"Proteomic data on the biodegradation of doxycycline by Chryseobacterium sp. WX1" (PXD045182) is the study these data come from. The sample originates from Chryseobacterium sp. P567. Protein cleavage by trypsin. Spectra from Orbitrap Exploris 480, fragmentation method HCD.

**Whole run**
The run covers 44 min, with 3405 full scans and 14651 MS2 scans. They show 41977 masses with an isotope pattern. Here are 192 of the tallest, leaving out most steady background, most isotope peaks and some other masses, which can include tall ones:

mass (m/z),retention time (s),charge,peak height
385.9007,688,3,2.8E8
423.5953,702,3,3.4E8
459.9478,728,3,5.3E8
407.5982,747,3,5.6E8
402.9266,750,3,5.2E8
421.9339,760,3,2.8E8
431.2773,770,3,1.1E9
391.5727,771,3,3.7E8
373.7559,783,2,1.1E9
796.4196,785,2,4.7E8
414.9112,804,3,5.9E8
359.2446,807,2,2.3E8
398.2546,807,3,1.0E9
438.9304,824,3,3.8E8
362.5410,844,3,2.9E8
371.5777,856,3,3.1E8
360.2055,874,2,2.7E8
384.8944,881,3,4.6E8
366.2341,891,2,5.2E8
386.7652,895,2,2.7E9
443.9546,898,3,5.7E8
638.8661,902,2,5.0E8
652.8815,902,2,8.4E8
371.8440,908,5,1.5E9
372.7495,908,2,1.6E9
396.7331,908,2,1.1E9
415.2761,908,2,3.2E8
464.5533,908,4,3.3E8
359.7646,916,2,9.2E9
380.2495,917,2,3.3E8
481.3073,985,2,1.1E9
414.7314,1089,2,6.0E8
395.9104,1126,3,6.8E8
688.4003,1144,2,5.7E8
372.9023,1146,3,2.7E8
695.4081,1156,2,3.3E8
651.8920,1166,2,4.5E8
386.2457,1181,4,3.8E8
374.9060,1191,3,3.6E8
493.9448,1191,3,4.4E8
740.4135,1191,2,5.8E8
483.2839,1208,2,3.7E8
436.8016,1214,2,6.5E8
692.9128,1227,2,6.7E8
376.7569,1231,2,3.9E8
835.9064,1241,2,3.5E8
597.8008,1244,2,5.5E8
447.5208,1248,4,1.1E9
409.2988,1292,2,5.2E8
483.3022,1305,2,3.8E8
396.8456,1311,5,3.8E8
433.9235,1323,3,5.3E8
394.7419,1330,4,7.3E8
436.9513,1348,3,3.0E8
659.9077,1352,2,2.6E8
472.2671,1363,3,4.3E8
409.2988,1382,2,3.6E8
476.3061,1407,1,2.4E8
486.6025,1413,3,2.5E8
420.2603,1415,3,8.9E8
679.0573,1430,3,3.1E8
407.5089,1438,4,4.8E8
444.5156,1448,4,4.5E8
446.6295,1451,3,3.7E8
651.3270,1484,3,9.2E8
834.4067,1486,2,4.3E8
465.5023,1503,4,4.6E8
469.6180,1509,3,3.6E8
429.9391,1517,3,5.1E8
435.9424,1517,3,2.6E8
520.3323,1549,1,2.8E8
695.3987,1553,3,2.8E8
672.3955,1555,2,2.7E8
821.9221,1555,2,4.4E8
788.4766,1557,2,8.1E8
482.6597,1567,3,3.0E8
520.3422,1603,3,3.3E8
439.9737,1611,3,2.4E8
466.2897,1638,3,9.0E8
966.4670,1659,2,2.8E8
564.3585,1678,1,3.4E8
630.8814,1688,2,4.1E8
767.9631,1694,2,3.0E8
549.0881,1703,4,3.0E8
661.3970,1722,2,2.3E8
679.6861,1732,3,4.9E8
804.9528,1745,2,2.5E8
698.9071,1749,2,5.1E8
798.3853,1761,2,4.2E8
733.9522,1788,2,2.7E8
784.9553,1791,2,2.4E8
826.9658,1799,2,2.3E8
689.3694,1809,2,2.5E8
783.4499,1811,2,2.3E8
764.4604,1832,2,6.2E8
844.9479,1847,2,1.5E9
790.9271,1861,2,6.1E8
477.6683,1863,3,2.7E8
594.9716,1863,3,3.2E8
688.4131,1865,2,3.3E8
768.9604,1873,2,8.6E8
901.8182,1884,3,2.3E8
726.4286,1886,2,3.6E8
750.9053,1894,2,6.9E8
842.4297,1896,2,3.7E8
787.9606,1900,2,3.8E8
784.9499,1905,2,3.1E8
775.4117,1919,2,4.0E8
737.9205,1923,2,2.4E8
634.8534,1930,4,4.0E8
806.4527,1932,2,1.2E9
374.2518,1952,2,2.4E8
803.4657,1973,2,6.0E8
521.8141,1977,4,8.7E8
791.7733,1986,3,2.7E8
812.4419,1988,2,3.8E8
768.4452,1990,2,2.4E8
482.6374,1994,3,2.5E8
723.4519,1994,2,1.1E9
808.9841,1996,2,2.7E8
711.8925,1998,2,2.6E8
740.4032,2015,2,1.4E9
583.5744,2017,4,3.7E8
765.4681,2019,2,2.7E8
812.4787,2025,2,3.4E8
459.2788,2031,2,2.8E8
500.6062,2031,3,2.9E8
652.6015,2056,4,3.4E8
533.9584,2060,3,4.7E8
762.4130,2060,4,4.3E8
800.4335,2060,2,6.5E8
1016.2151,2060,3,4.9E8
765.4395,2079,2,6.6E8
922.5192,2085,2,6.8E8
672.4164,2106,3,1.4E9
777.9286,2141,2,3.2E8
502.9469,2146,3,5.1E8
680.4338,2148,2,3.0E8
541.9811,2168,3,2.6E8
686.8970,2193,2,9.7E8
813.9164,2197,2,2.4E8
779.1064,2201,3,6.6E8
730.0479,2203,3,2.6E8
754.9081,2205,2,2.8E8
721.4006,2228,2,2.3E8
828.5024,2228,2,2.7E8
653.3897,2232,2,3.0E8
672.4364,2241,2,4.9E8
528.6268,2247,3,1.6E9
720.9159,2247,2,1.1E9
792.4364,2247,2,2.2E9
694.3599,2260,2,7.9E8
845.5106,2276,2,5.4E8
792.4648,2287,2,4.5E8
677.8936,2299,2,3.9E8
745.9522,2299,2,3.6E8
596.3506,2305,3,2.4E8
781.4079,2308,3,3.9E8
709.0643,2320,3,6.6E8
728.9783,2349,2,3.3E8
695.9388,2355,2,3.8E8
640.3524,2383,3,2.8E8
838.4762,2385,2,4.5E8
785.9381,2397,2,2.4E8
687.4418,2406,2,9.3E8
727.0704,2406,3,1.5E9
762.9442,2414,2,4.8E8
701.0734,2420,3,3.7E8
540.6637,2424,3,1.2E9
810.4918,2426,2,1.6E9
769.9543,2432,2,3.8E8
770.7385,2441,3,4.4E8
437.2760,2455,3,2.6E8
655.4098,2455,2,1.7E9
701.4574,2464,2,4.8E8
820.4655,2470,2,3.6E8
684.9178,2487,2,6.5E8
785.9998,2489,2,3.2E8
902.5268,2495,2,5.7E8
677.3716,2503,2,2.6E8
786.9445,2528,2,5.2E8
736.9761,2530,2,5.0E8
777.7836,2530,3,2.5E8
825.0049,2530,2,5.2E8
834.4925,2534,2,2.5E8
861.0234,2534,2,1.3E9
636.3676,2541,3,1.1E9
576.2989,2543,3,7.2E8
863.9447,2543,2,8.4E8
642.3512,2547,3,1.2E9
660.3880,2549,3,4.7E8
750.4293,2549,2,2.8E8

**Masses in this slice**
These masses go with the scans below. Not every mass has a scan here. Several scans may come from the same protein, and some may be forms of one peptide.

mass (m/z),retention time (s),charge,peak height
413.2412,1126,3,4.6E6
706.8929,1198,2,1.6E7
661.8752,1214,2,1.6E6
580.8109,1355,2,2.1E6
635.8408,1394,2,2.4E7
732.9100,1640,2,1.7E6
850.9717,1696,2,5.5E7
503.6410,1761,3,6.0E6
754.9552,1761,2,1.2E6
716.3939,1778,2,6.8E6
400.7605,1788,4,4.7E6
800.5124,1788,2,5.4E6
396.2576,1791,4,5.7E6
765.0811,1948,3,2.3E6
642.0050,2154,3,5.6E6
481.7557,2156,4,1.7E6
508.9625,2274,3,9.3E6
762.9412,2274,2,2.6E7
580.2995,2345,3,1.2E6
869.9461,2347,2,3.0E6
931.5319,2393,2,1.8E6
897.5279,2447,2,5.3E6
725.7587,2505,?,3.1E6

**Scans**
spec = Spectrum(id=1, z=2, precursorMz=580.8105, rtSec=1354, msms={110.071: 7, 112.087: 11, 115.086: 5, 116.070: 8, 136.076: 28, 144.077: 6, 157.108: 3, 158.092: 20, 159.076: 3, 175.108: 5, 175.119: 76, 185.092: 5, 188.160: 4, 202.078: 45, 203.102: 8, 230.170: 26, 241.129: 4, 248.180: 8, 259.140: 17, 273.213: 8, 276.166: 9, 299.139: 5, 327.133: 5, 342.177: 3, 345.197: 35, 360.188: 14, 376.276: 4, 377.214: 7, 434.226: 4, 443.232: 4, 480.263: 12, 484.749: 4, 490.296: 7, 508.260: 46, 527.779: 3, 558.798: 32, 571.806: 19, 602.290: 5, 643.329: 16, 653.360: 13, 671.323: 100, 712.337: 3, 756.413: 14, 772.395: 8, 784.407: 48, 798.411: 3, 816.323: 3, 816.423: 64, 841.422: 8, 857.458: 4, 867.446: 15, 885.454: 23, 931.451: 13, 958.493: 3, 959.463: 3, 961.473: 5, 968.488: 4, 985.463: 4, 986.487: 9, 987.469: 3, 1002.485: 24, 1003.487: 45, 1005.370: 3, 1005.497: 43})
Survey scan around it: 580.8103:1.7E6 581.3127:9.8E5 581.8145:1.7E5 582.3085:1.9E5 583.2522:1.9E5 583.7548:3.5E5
Assigned peaks: y1 +R at 175.119, y2 +T at 276.166, y3 +T at 377.214, y4 +I at 490.296, y5 +Y at 653.360, y6 +Y at 816.423, b1 +(+229.16)-D at 345.197, b2 +Y at 508.260, b3 +Y at 671.323, b4 +I at 784.407, b5 +T at 885.454, y1-18 at 157.108, y1-17 at 158.092, y2-17 at 259.140, y3-17 at 360.188, y6-18 at 798.411, b5-18 at 867.446, b6-18 at 968.488, a2 at 480.263, a3 at 643.329, a4 at 756.413, a5 at 857.458, precursor-18^2 at 571.806, int TT-28 at 175.108, int TT-18 at 185.092, int TT at 203.102, int YY-28 at 299.139, int YY at 327.133, Imm-R-17 at 112.087, Imm-Y at 136.076, whole tag at 230.170
Interpretation: (+229.16)-DYYITTR, probability 99%

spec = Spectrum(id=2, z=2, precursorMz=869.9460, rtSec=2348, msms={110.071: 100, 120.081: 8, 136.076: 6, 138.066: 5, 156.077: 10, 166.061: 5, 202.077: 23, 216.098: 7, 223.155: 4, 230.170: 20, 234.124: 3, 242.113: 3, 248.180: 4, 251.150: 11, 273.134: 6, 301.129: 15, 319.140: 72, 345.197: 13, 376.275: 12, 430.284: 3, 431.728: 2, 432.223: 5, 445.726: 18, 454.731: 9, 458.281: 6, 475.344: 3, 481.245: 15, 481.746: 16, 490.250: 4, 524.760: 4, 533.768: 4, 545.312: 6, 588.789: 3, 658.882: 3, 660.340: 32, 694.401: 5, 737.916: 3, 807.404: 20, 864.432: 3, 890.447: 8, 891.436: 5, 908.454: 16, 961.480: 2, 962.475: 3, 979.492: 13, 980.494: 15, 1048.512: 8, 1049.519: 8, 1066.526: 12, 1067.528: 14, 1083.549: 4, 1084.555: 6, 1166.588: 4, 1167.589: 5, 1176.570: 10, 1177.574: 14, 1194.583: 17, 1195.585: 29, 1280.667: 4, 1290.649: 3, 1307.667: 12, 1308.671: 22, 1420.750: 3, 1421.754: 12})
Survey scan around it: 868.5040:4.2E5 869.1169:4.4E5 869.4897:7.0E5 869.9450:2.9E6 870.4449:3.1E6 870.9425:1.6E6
Assigned peaks: y2 +HY at 319.140, y3 +I at 432.223, b1 +(+229.16)-D at 345.197, b2 +I at 458.281, b3 +S at 545.312, b4 +D at 660.340, b5 +F at 807.404, b6 +T at 908.454, b7 +A at 979.492, b8 +S at 1066.526, b9 +Q at 1194.583, b10 +L at 1307.667, b11 +I at 1420.750, y2-18 at 301.129, y10-18^2 at 588.789, b6-18 at 890.447, b7-18 at 961.480, b8-18 at 1048.512, b9-18 at 1176.570, b10-17 at 1290.649, a2 at 430.284, a9 at 1166.588, int SQ at 216.098, int IH-28 at 223.155, int IH at 251.150, Imm-H at 110.071, Imm-F at 120.081, Imm-Y at 136.076, whole tag at 230.170, b7-18 13C at 962.475, b7 13C at 980.494, b8-18 13C at 1049.519, b8 13C at 1067.528, a9 13C at 1167.589, b9-18 13C at 1177.574
Interpretation: (+229.16)-DISDFTASQLIHY, probability 99%

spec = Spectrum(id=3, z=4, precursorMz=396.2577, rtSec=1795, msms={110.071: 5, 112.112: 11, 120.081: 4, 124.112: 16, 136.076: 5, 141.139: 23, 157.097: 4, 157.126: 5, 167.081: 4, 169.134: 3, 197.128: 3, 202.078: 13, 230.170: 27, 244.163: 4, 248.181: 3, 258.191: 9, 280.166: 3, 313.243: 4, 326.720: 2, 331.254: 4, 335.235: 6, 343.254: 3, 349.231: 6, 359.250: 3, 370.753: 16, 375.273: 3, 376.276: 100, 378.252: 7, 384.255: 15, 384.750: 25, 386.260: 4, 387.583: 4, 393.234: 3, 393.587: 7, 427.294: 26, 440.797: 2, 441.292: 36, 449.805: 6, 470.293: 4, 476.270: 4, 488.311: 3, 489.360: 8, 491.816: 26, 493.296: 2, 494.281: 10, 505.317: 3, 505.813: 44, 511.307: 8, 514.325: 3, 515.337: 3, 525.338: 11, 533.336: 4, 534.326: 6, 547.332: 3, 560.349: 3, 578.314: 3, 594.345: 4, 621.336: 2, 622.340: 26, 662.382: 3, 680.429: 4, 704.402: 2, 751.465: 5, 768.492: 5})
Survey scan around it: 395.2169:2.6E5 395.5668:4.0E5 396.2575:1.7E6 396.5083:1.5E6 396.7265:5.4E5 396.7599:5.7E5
Assigned peaks: y1 +K(+229.16) at 376.276, y2 +L at 489.360, b2^2 +(+229.16)-TR at 244.163, b4^2 +PI at 349.231, b5 +A at 768.492, b5^2 at 384.750, b6^2 +L at 441.292, b7^2 +E at 505.813, b8^2 +T(-18.01) at 547.332, y1-17 at 359.250, b2-17 at 470.293, b4-17 at 680.429, b5-17 at 751.465, whole tag at 230.170
Interpretation: (+229.16)-TRPIALET(-18.01)LK(+229.16), probability 90%

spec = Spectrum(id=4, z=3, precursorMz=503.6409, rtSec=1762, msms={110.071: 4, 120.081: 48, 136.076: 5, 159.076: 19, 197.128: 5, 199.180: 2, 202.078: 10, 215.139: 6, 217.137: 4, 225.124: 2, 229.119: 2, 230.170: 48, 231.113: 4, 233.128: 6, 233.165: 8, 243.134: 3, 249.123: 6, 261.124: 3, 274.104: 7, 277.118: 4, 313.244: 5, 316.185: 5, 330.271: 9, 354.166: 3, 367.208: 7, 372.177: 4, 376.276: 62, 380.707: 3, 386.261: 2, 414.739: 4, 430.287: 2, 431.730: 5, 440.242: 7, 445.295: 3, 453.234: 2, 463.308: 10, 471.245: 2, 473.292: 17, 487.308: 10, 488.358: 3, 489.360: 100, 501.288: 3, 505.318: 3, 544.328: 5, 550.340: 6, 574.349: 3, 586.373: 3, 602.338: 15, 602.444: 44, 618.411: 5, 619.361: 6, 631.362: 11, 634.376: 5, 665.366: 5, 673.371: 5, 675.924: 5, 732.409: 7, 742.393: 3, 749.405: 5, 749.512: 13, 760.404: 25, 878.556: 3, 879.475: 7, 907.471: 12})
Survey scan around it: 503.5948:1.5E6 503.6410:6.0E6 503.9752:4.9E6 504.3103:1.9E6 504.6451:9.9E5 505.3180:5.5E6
Assigned peaks: y1 +K(+229.16) at 376.276, y2 +L at 489.360, y3 +I at 602.444, y4 +F at 749.512, y5 +E at 878.556, y6^2 +K(+229.16) at 618.411, y7^2 +D at 675.924, b2 +SA at 159.076, b3 +D at 274.104, b4 +K(+229.16) at 631.362, b4^2 at 316.185, b5 +E at 760.404, b5^2 at 380.707, b6 +F at 907.471, b5-18 at 742.393, a5 at 732.409, a6 at 879.475, int EF-28 at 249.123, int EF at 277.118, int DK(+229.16)-28 at 445.295, int DK(+229.16) at 473.292, int K(+229.16)E at 487.308, int ADK(+229.16) at 544.328, int DK(+229.16)E at 602.338, int K(+229.16)EF at 634.376, int ADK(+229.16)E at 673.371, int DK(+229.16)EF at 749.405, Imm-F at 120.081, whole tag at 230.170
Interpretation: SADK(+229.16)EFILK(+229.16), probability 99%

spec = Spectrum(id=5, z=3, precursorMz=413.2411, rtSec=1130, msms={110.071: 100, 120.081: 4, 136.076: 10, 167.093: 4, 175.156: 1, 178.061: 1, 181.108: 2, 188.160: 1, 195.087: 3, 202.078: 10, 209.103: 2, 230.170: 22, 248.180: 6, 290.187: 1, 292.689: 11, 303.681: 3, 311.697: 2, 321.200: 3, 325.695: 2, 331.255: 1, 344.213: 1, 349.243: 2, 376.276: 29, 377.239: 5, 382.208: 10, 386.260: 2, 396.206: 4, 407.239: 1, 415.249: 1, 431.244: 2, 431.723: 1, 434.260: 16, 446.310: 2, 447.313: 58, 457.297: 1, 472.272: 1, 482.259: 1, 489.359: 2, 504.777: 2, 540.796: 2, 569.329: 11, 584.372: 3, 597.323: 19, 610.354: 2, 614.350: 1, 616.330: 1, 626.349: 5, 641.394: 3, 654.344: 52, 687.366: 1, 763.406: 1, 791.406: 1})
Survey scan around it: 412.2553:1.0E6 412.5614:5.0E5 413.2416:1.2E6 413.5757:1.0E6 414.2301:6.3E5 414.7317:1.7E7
Assigned peaks: y1 +K(+229.16) at 376.276, y2 +A at 447.313, y3 +H at 584.372, y3^2 at 292.689, y4 +G at 641.394, y4^2 at 321.200, y6^2 +GY at 431.244, b1 +(+229.16)-F at 377.239, b2 +G at 434.260, b3 +Y at 597.323, b4 +G at 654.344, b5 +H at 791.406, b5^2 at 396.206, b6^2 +A at 431.723, a1 at 349.243, a3 at 569.329, a4 at 626.349, a5 at 763.406, precursor-18^3 at 407.239, int GH-28 at 167.093, int HA-28 at 181.108, int GH at 195.087, int HA at 209.103, Imm-H at 110.071, Imm-F at 120.081, Imm-Y at 136.076, whole tag at 230.170
Interpretation: (+229.16)-FGYGHAK(+229.16), probability 98%

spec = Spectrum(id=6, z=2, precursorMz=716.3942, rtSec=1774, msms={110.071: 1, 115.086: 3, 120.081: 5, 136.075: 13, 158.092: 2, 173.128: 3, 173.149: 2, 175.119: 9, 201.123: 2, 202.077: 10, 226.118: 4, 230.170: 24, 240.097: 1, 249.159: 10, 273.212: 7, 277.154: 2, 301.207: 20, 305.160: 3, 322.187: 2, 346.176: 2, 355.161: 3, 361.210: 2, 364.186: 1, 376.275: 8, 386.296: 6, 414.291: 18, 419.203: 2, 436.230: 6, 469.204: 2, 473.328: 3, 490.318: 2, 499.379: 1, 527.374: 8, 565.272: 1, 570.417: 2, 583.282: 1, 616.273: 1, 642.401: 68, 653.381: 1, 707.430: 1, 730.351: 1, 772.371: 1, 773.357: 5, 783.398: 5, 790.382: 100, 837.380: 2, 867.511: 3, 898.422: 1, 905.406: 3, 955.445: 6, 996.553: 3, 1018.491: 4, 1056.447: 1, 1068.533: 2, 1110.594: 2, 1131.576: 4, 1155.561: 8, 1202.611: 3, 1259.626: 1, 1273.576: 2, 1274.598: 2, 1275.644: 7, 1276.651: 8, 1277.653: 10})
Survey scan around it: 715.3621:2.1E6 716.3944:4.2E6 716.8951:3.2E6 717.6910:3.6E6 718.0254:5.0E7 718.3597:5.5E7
Assigned peaks: y1 +R at 175.119, y2 +F at 322.187, y3 +N at 436.230, y4 +E at 565.272, y6 +PQ at 790.382, y7 +D at 905.406, y8 +I at 1018.491, y9 +I at 1131.576, b1 +(+229.16)-A at 301.207, b2 +I at 414.291, b3 +I at 527.374, b4 +D at 642.401, b6 +PQ at 867.511, b7 +E at 996.553, b8 +N at 1110.594, y1-17 at 158.092, y2-17 at 305.160, y3-17 at 419.203, y6-18 at 772.371, y6-17 at 773.357, a1 at 273.212, a2 at 386.296, a3 at 499.379, int PQ at 226.118, int PQE at 355.161, int PQEN at 469.204, int PQENF at 616.273, Imm-F at 120.081, whole tag at 230.170
Interpretation: (+229.16)-AIIDPQENFR, probability 99%

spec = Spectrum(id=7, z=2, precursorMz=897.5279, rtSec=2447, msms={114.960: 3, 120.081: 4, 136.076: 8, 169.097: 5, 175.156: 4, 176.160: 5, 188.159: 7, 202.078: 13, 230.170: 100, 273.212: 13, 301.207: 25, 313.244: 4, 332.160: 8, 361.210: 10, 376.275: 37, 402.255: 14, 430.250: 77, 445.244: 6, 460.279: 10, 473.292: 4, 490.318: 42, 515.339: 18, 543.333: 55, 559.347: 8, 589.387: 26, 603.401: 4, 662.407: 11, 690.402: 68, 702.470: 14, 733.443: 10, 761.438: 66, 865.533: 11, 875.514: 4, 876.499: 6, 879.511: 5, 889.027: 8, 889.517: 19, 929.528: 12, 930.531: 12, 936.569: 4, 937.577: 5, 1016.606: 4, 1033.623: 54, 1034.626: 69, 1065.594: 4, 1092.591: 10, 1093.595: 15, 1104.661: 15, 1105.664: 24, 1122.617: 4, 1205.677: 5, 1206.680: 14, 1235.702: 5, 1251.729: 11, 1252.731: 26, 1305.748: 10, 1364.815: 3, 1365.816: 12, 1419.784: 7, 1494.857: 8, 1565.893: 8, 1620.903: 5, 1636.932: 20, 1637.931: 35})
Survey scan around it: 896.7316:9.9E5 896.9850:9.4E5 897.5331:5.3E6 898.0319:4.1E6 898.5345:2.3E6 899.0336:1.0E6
Assigned peaks: y1 +K(+229.16) at 376.275, y2 +N at 490.318, y3 +V at 589.387, y4 +L at 702.470, y5 +Y at 865.533, y6 +A at 936.569, y7 +P at 1033.623, y8 +A at 1104.661, y9 +F at 1251.729, y10 +I at 1364.815, b1 +(+229.16)-A at 301.207, b2 +E at 430.250, b3 +I at 543.333, b4 +F at 690.402, b5 +A at 761.438, b7 +PA at 929.528, b8 +Y at 1092.591, b9 +L at 1205.677, y2-17 at 473.292, y6-17^2 at 460.279, y7-17 at 1016.606, a1 at 273.212, a2 at 402.255, a3 at 515.339, a4 at 662.407, a5 at 733.443, int AP at 169.097, int PAY at 332.160, int PAYL at 445.244, Imm-F at 120.081, Imm-Y at 136.076, whole tag at 230.170, b7 13C at 930.531, y7 13C at 1034.626
Interpretation: (+229.16)-AEIFAPAYLVNK(+229.16), probability 99%

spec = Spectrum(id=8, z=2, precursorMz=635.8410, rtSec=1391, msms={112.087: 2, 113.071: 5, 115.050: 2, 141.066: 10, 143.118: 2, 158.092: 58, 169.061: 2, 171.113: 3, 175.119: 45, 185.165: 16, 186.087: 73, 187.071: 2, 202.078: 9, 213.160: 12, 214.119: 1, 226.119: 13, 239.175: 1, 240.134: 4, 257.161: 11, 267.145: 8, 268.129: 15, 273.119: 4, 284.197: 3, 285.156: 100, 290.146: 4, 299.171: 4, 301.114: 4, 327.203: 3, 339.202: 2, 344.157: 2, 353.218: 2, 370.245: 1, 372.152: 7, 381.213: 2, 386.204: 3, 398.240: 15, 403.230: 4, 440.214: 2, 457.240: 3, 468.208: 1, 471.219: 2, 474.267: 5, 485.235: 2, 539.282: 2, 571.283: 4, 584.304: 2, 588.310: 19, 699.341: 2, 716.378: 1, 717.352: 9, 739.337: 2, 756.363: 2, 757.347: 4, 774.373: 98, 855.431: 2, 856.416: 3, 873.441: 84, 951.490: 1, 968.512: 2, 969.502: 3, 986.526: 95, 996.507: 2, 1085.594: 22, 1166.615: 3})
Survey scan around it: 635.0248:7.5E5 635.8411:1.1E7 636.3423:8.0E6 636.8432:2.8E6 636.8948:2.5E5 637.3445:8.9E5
Assigned peaks: y1 +R at 175.119, y2 +D at 290.146, y3 +L at 403.230, y4 +A at 474.267, y5 +N at 588.310, y6 +E at 717.352, y7 +G at 774.373, y8 +V at 873.441, y9 +L at 986.526, y10 +V at 1085.594, b2 +NA at 186.087, b3 +V at 285.156, b4 +L at 398.240, y2-17 at 273.119, y3-17 at 386.204, y4-17 at 457.240, y5-17 at 571.283, y6-18 at 699.341, y7-18 at 756.363, y7-17 at 757.347, y8-18 at 855.431, y8-17 at 856.416, y9-18 at 968.512, y9-17 at 969.502, b2-17 at 169.061, b3-18 at 267.145, b3-17 at 268.129, b4-17 at 381.213, a2 at 158.092, a3 at 257.161, a4 at 370.245, int AV-28 at 143.118, int AV at 171.113, int VL-28 at 185.165, int GE at 187.071, int VL at 213.160, int AVL at 284.197, int NAL at 299.171, int GEN at 301.114, int GENA at 372.152, Imm-R-17 at 112.087
Interpretation: NAVLVGENALDR, probability 99%

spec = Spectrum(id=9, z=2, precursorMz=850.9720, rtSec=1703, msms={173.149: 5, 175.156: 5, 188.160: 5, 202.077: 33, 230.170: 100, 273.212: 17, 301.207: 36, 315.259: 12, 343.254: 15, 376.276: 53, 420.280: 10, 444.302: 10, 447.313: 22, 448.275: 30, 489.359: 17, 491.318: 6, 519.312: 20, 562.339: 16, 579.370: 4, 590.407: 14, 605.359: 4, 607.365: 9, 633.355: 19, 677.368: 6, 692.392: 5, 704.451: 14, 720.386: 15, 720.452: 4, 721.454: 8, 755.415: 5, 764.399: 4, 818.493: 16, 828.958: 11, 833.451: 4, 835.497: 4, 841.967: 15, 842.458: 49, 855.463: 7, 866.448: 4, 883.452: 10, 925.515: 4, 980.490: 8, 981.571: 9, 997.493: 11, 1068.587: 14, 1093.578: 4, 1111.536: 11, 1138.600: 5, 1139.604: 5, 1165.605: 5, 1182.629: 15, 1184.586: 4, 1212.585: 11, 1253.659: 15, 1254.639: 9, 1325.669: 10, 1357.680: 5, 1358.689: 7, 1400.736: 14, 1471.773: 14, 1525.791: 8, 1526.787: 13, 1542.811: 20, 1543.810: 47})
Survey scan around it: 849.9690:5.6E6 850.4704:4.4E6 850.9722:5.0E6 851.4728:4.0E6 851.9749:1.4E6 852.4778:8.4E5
Assigned peaks: y1 +K(+229.16) at 376.276, y2 +L at 489.359, y3 +T at 590.407, y4 +N at 704.451, y5 +N at 818.493, y7 +SY at 1068.587, y8 +N at 1182.629, y9 +A at 1253.659, y10 +F at 1400.736, b1 +(+229.16)-A at 301.207, b2 +F at 448.275, b3 +A at 519.312, b4 +N at 633.355, b5 +S at 720.386, b6 +Y at 883.452, b7 +N at 997.493, b8 +N at 1111.536, b9 +T at 1212.585, b10 +L at 1325.669, y8-17 at 1165.605, a1 at 273.212, a2 at 420.280, a3 at 491.318, a4 at 605.359, a5 at 692.392, a9 at 1184.586, precursor-18^2 at 841.967, precursor-17^2 at 842.458, whole tag at 230.170
Interpretation: (+229.16)-AFANSYNNTLK(+229.16), probability 99%

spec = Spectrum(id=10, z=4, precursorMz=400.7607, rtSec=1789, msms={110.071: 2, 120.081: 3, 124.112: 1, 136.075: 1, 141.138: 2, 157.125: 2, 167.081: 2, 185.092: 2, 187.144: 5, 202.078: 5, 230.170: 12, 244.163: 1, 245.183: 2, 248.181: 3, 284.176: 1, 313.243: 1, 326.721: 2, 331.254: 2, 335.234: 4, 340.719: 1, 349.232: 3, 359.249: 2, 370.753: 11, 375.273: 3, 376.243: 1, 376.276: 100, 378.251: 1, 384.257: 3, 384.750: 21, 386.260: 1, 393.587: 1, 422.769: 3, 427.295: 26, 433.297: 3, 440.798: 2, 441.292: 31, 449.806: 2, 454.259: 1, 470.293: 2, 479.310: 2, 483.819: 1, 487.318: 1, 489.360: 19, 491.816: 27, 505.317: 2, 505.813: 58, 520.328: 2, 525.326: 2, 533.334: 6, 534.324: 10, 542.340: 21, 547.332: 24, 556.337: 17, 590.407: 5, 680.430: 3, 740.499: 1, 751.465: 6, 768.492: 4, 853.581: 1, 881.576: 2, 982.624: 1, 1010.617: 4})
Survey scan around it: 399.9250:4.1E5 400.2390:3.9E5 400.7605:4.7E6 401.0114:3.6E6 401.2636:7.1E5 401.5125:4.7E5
Relative to scan 3, this peptide measures about 18.01 Da heavier. The peaks in common include scan 3's b2^2, b4^2, b5, b5^2, b6^2, b7^2, y1 and y2. Shifted by that mass, divided by the ion's charge: scan 3's b8^2 to 556.337.
Assigned peaks: y1 +K(+229.16) at 376.276, y2 +L at 489.360, y2^2 at 245.183, y3 +T at 590.407, b2 +(+229.16)-TR at 487.318, b2^2 at 244.163, b4^2 +PI at 349.232, b5 +A at 768.492, b5^2 at 384.750, b6 +L at 881.576, b6^2 at 441.292, b7 +E at 1010.617, b7^2 at 505.813, b8^2 +T at 556.337, y1-17 at 359.249, b2-17 at 470.293, b3-17^2 at 284.176, b4-17 at 680.430, b4-17^2 at 340.719, b5-17 at 751.465, b8-18^2 at 547.332, a5 at 740.499, a6 at 853.581, a7 at 982.624, whole tag at 230.170
Interpretation: (+229.16)-TRPIALETLK(+229.16), probability 99%

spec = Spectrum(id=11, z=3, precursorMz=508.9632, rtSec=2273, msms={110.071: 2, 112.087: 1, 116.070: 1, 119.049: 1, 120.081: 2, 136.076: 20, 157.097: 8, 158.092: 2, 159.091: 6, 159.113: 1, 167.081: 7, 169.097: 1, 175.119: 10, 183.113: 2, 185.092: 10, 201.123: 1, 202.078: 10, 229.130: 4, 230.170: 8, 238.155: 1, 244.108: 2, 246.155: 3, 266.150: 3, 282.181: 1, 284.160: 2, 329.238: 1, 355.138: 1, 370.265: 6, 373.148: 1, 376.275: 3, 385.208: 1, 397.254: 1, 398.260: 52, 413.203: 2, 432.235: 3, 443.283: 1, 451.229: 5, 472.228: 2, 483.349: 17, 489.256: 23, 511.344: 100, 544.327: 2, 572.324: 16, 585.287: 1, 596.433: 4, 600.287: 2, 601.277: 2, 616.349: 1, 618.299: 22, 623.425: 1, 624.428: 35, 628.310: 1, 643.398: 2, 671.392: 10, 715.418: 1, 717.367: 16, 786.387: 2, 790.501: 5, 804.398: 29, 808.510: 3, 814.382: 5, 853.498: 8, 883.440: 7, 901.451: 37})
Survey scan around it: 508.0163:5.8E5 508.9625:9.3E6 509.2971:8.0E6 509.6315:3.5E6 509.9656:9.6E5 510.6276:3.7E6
Assigned peaks: y1 +R at 175.119, y2 +A at 246.155, y3 +W at 432.235, y4 +G at 489.256, y5 +E at 618.299, y6 +V at 717.367, y7 +S at 804.398, y8 +P at 901.451, y8^2 at 451.229, b2 +(+229.16)-PA at 398.260, b3 +I at 511.344, b4 +I at 624.428, b6 +PS at 808.510, y1-17 at 158.092, y2-17 at 229.130, y4-17 at 472.228, y5-18 at 600.287, y5-17 at 601.277, y7-18 at 786.387, y8-18 at 883.440, b6-18 at 790.501, a2 at 370.265, a3 at 483.349, a4 at 596.433, int PS-28 at 157.097, int PS-18 at 167.081, int PS at 185.092, int GW at 244.108, int PSV-18 at 266.150, int PSV at 284.160, int EGW-18 at 355.138, int EGW at 373.148, int PSVE at 413.203, Imm-R-17 at 112.087, Imm-W at 159.091, whole tag at 230.170
Interpretation: (+229.16)-PAIIPSVEGWAR, probability 99%

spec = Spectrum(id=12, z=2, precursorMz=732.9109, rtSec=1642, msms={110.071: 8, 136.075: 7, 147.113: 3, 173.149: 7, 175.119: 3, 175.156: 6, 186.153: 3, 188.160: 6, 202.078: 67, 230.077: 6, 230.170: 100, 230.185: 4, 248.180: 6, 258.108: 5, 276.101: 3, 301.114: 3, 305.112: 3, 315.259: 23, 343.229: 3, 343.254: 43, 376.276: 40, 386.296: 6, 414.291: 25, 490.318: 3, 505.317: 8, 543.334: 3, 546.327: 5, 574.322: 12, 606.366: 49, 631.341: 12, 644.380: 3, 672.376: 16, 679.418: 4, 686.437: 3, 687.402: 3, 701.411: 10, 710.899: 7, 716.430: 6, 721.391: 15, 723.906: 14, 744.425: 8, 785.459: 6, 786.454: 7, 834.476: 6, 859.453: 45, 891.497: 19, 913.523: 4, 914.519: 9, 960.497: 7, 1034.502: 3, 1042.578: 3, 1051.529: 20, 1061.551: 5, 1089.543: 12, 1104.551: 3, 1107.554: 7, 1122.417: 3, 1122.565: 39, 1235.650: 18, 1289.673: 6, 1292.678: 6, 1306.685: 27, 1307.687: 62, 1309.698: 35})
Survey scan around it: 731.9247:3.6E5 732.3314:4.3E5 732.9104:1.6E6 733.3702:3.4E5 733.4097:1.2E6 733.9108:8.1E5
Assigned peaks: y1 +K(+229.16) at 376.276, y2 +E at 505.317, y3 +T at 606.366, y4 +D at 721.391, y5 +L at 834.476, y6 +G at 891.497, y7 +C(+57.02) at 1051.529, y8 +A at 1122.565, b1 +(+229.16)-L at 343.254, b2 +A at 414.291, b3 +C(+57.02) at 574.322, b4 +G at 631.341, b5 +L at 744.425, b6 +D at 859.453, b7 +T at 960.497, b8 +E at 1089.543, y7-17 at 1034.502, y8-18 at 1104.551, a1 at 315.259, a2 at 386.296, a3 at 546.327, a5 at 716.430, a8 at 1061.551, precursor-18^2 at 723.906, whole tag at 230.170
Interpretation: (+229.16)-LAC(+57.02)GLDTEK(+229.16), probability 99%

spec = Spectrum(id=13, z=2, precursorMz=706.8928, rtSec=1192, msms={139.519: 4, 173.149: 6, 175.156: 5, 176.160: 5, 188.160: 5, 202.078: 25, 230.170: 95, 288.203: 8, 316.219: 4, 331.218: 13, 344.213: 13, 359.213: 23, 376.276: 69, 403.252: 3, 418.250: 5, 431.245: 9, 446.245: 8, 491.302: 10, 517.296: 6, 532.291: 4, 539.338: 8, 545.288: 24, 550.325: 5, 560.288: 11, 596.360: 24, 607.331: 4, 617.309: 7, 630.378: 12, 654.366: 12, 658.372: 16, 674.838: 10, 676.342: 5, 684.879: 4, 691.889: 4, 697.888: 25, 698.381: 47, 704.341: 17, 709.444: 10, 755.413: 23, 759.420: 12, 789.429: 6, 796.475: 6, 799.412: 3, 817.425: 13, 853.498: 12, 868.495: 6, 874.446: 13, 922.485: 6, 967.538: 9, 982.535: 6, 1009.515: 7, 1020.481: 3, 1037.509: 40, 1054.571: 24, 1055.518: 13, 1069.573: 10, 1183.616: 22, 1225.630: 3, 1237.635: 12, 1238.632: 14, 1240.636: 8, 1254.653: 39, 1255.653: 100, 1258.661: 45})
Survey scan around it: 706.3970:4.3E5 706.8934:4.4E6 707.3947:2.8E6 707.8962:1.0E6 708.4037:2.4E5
Assigned peaks: y1 +K(+229.16) at 376.276, y2 +D at 491.302, y3 +Y at 654.366, y4 +T at 755.413, y5 +I at 868.495, y6 +N at 982.535, y7 +S at 1069.573, b1 +(+229.16)-N at 344.213, b2 +S at 431.245, b3 +N at 545.288, b4 +I at 658.372, b5 +T at 759.420, b6 +Y at 922.485, b7 +D at 1037.509, b7-17 at 1020.481, a1 at 316.219, a2 at 403.252, a3 at 517.296, a4 at 630.378, a7 at 1009.515, precursor-18^2 at 697.888, precursor-17^2 at 698.381, whole tag at 230.170
Interpretation: (+229.16)-NSNITYDK(+229.16), probability 99%

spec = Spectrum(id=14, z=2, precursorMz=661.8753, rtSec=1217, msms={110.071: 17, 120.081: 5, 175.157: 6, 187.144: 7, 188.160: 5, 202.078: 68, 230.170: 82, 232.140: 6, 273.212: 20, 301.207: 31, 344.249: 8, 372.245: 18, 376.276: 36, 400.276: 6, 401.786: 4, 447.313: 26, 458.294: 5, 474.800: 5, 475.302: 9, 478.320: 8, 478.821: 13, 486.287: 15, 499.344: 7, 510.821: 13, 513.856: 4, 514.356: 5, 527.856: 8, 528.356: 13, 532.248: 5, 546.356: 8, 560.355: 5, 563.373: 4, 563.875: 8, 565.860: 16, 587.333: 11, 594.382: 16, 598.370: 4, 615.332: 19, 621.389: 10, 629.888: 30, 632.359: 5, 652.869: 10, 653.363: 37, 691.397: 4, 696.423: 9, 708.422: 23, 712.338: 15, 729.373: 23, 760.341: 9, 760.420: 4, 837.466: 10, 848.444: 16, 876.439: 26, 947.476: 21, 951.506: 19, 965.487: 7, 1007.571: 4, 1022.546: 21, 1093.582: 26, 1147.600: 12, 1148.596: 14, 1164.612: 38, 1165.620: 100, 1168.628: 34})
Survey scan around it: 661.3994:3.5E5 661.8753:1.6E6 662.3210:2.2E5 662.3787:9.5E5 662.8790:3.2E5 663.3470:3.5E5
Assigned peaks: y1 +K(+229.16) at 376.276, y2 +A at 447.313, y3 +F at 594.382, y4 +N at 708.422, y5 +E at 837.466, y6 +N at 951.506, y7 +A at 1022.546, b1 +(+229.16)-A at 301.207, b2 +A at 372.245, b3 +N at 486.287, b4 +E at 615.332, b5 +N at 729.373, b6 +F at 876.439, b7 +A at 947.476, y4-17 at 691.397, a1 at 273.212, a2 at 344.249, a3 at 458.294, a4 at 587.333, a6 at 848.444, precursor-18^2 at 652.869, precursor-17^2 at 653.363, Imm-F at 120.081, whole tag at 230.170
Interpretation: (+229.16)-AANENFAK(+229.16), probability 99%

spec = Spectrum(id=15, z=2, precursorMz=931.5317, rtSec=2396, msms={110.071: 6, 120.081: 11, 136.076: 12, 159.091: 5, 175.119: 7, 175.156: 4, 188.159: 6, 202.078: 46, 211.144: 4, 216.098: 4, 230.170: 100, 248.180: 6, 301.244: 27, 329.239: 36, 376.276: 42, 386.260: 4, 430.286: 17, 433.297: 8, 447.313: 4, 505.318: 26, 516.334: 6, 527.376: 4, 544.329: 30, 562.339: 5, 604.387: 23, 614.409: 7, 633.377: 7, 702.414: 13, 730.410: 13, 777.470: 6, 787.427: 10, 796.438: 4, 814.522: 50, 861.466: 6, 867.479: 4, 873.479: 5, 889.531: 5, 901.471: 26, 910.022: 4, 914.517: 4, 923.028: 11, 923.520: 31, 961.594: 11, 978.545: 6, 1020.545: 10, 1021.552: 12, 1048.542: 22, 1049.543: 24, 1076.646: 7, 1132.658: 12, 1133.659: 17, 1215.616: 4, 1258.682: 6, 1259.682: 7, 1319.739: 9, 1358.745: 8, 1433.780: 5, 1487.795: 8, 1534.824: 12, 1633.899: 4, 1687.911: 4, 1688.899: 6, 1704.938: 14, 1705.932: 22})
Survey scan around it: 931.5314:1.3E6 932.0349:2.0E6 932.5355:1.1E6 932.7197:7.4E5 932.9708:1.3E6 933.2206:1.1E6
Assigned peaks: y1 +K(+229.16) at 376.276, y2 +E at 505.318, y3 +V at 604.387, y5 +PI at 814.522, y6 +F at 961.594, y8 +GN at 1132.658, b1 +(+229.16)-V at 329.239, b2 +T at 430.286, b3 +N at 544.329, b4 +W at 730.410, b5 +G at 787.427, b6 +N at 901.471, b7 +F at 1048.542, b9 +PI at 1258.682, a1 at 301.244, a3 at 516.334, a4 at 702.414, a6 at 873.479, a7 at 1020.545, precursor-17^2 at 923.028, int PI at 211.144, int TN at 216.098, Imm-F at 120.081, Imm-W at 159.091, whole tag at 230.170, a7 13C at 1021.552, b7 13C at 1049.543, b9 13C at 1259.682
Interpretation: (+229.16)-VTNWGNFPIVEK(+229.16), probability 99%

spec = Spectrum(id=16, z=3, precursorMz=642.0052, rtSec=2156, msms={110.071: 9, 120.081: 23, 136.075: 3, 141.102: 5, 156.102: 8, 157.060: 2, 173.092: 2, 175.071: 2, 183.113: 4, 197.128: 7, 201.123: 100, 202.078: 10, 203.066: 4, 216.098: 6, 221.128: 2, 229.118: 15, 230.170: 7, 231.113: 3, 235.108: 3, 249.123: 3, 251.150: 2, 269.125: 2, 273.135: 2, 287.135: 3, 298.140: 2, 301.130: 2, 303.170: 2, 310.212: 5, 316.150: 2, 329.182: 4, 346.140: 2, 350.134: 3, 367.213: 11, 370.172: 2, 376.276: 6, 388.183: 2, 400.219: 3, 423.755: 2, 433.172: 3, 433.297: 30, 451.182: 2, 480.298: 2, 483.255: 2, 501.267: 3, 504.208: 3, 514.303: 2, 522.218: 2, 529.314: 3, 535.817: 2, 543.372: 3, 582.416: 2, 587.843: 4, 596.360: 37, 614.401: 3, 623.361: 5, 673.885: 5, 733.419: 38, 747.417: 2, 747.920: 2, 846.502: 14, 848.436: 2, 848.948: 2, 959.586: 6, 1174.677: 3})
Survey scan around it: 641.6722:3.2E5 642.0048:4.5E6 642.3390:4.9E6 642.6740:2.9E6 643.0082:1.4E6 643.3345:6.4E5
Assigned peaks: y1 +K(+229.16) at 376.276, y2 +G at 433.297, y3 +Y at 596.360, y4 +H at 733.419, y4^2 at 367.213, y5 +I at 846.502, y5^2 at 423.755, y6 +L at 959.586, y6^2 at 480.298, y8 +SQ at 1174.677, y8^2 at 587.843, y9^2 +A at 623.361, y10^2 +T at 673.885, y11^2 +F at 747.417, b2 +DI at 229.118, b3 +S at 316.150, y7-17^2 at 535.817, b3-18 at 298.140, a2 at 201.123, int TA at 173.092, int SD-28 at 175.071, int SD at 203.066, int SQ at 216.098, int FT-28 at 221.128, int FT-18 at 231.113, int FT at 249.123, int IH at 251.150, int ASQ-18 at 269.125, int HY-28 at 273.135, int ASQ at 287.135, int HY at 301.130, int SQL at 329.182, int SDF at 350.134, int TASQ at 388.183, int ASQL at 400.219, int SDFT at 451.182, Imm-H at 110.071, Imm-F at 120.081, Imm-Y at 136.075, whole tag at 230.170, y11^2 13C at 747.920
Interpretation: DISDFTASQLIHYGK(+229.16), probability 99%

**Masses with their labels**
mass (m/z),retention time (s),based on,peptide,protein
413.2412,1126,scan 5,(+229.16)-FGYGHAK(+229.16),trpS
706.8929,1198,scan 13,(+229.16)-NSNITYDK(+229.16),DUF748 domain-containing protein (A0A411DSH8)
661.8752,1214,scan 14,(+229.16)-AANENFAK(+229.16),bamD
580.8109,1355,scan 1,(+229.16)-DYYITTR,DUF748 domain-containing protein (A0A411DSH8)
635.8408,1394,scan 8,NAVLVGENALDR,4-hydroxyproline epimerase (A0A411DLF8)
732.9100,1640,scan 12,(+229.16)-LAC(+57.02)GLDTEK(+229.16),trpS
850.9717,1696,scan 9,(+229.16)-AFANSYNNTLK(+229.16),Enoyl-CoA hydratase (A0A411DSP0)
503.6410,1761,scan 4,SADK(+229.16)EFILK(+229.16),bamD
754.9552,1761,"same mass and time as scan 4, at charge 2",SADK(+229.16)EFILK(+229.16),bamD
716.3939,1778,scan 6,(+229.16)-AIIDPQENFR,4-hydroxyproline epimerase (A0A411DLF8)
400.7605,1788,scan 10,(+229.16)-TRPIALETLK(+229.16),trpS
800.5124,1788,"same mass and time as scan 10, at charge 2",(+229.16)-TRPIALETLK(+229.16),trpS
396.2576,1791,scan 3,(+229.16)-TRPIALET(-18.01)LK(+229.16),trpS
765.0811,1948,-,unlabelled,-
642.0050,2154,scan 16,DISDFTASQLIHYGK(+229.16),4-hydroxyproline epimerase (A0A411DLF8)
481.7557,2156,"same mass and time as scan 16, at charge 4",DISDFTASQLIHYGK(+229.16),4-hydroxyproline epimerase (A0A411DLF8)
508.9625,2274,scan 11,(+229.16)-PAIIPSVEGWAR,a variant or close relative of 4-hydroxyproline epimerase (A0A411DLF8)
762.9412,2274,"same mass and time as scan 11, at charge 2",(+229.16)-PAIIPSVEGWAR,a variant or close relative of 4-hydroxyproline epimerase (A0A411DLF8)
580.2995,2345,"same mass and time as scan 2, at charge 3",(+229.16)-DISDFTASQLIHY,4-hydroxyproline epimerase (A0A411DLF8)
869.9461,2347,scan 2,(+229.16)-DISDFTASQLIHY,4-hydroxyproline epimerase (A0A411DLF8)
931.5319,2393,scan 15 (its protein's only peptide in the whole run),(+229.16)-VTNWGNFPIVEK(+229.16),FAD-binding oxidoreductase (A0A411DQV4) (rests on one peptide)
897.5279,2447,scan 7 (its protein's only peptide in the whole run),(+229.16)-AEIFAPAYLVNK(+229.16),Endonuclease (A0ABM8K8U3) (rests on one peptide)
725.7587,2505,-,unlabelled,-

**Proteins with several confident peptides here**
- Scans 1 and 13: 2 peptides of DUF748 domain-containing protein (EU348_19710, A0A411DSH8, Chryseobacterium indologenes). These scans cover residues 458-465 and 499-505 of its 883 residues.
- Scans 2, 6, 8, 11 and 16: 5 peptides of 4-hydroxyproline epimerase (EU348_07835, A0A411DLF8, Chryseobacterium indologenes) or of its close relatives.
- Scans 3, 5, 10 and 12: 3 peptides of Tryptophan--tRNA ligase (trpS, A0A411DNV6, Chryseobacterium indologenes). These scans cover residues 68-76, 260-266 and 305-314 of its 322 residues.
- Scans 4 and 14: 2 peptides of Outer membrane protein assembly factor BamD (bamD, A0A411DPC5, Chryseobacterium indologenes). These scans cover residues 27-43 of its 331 residues.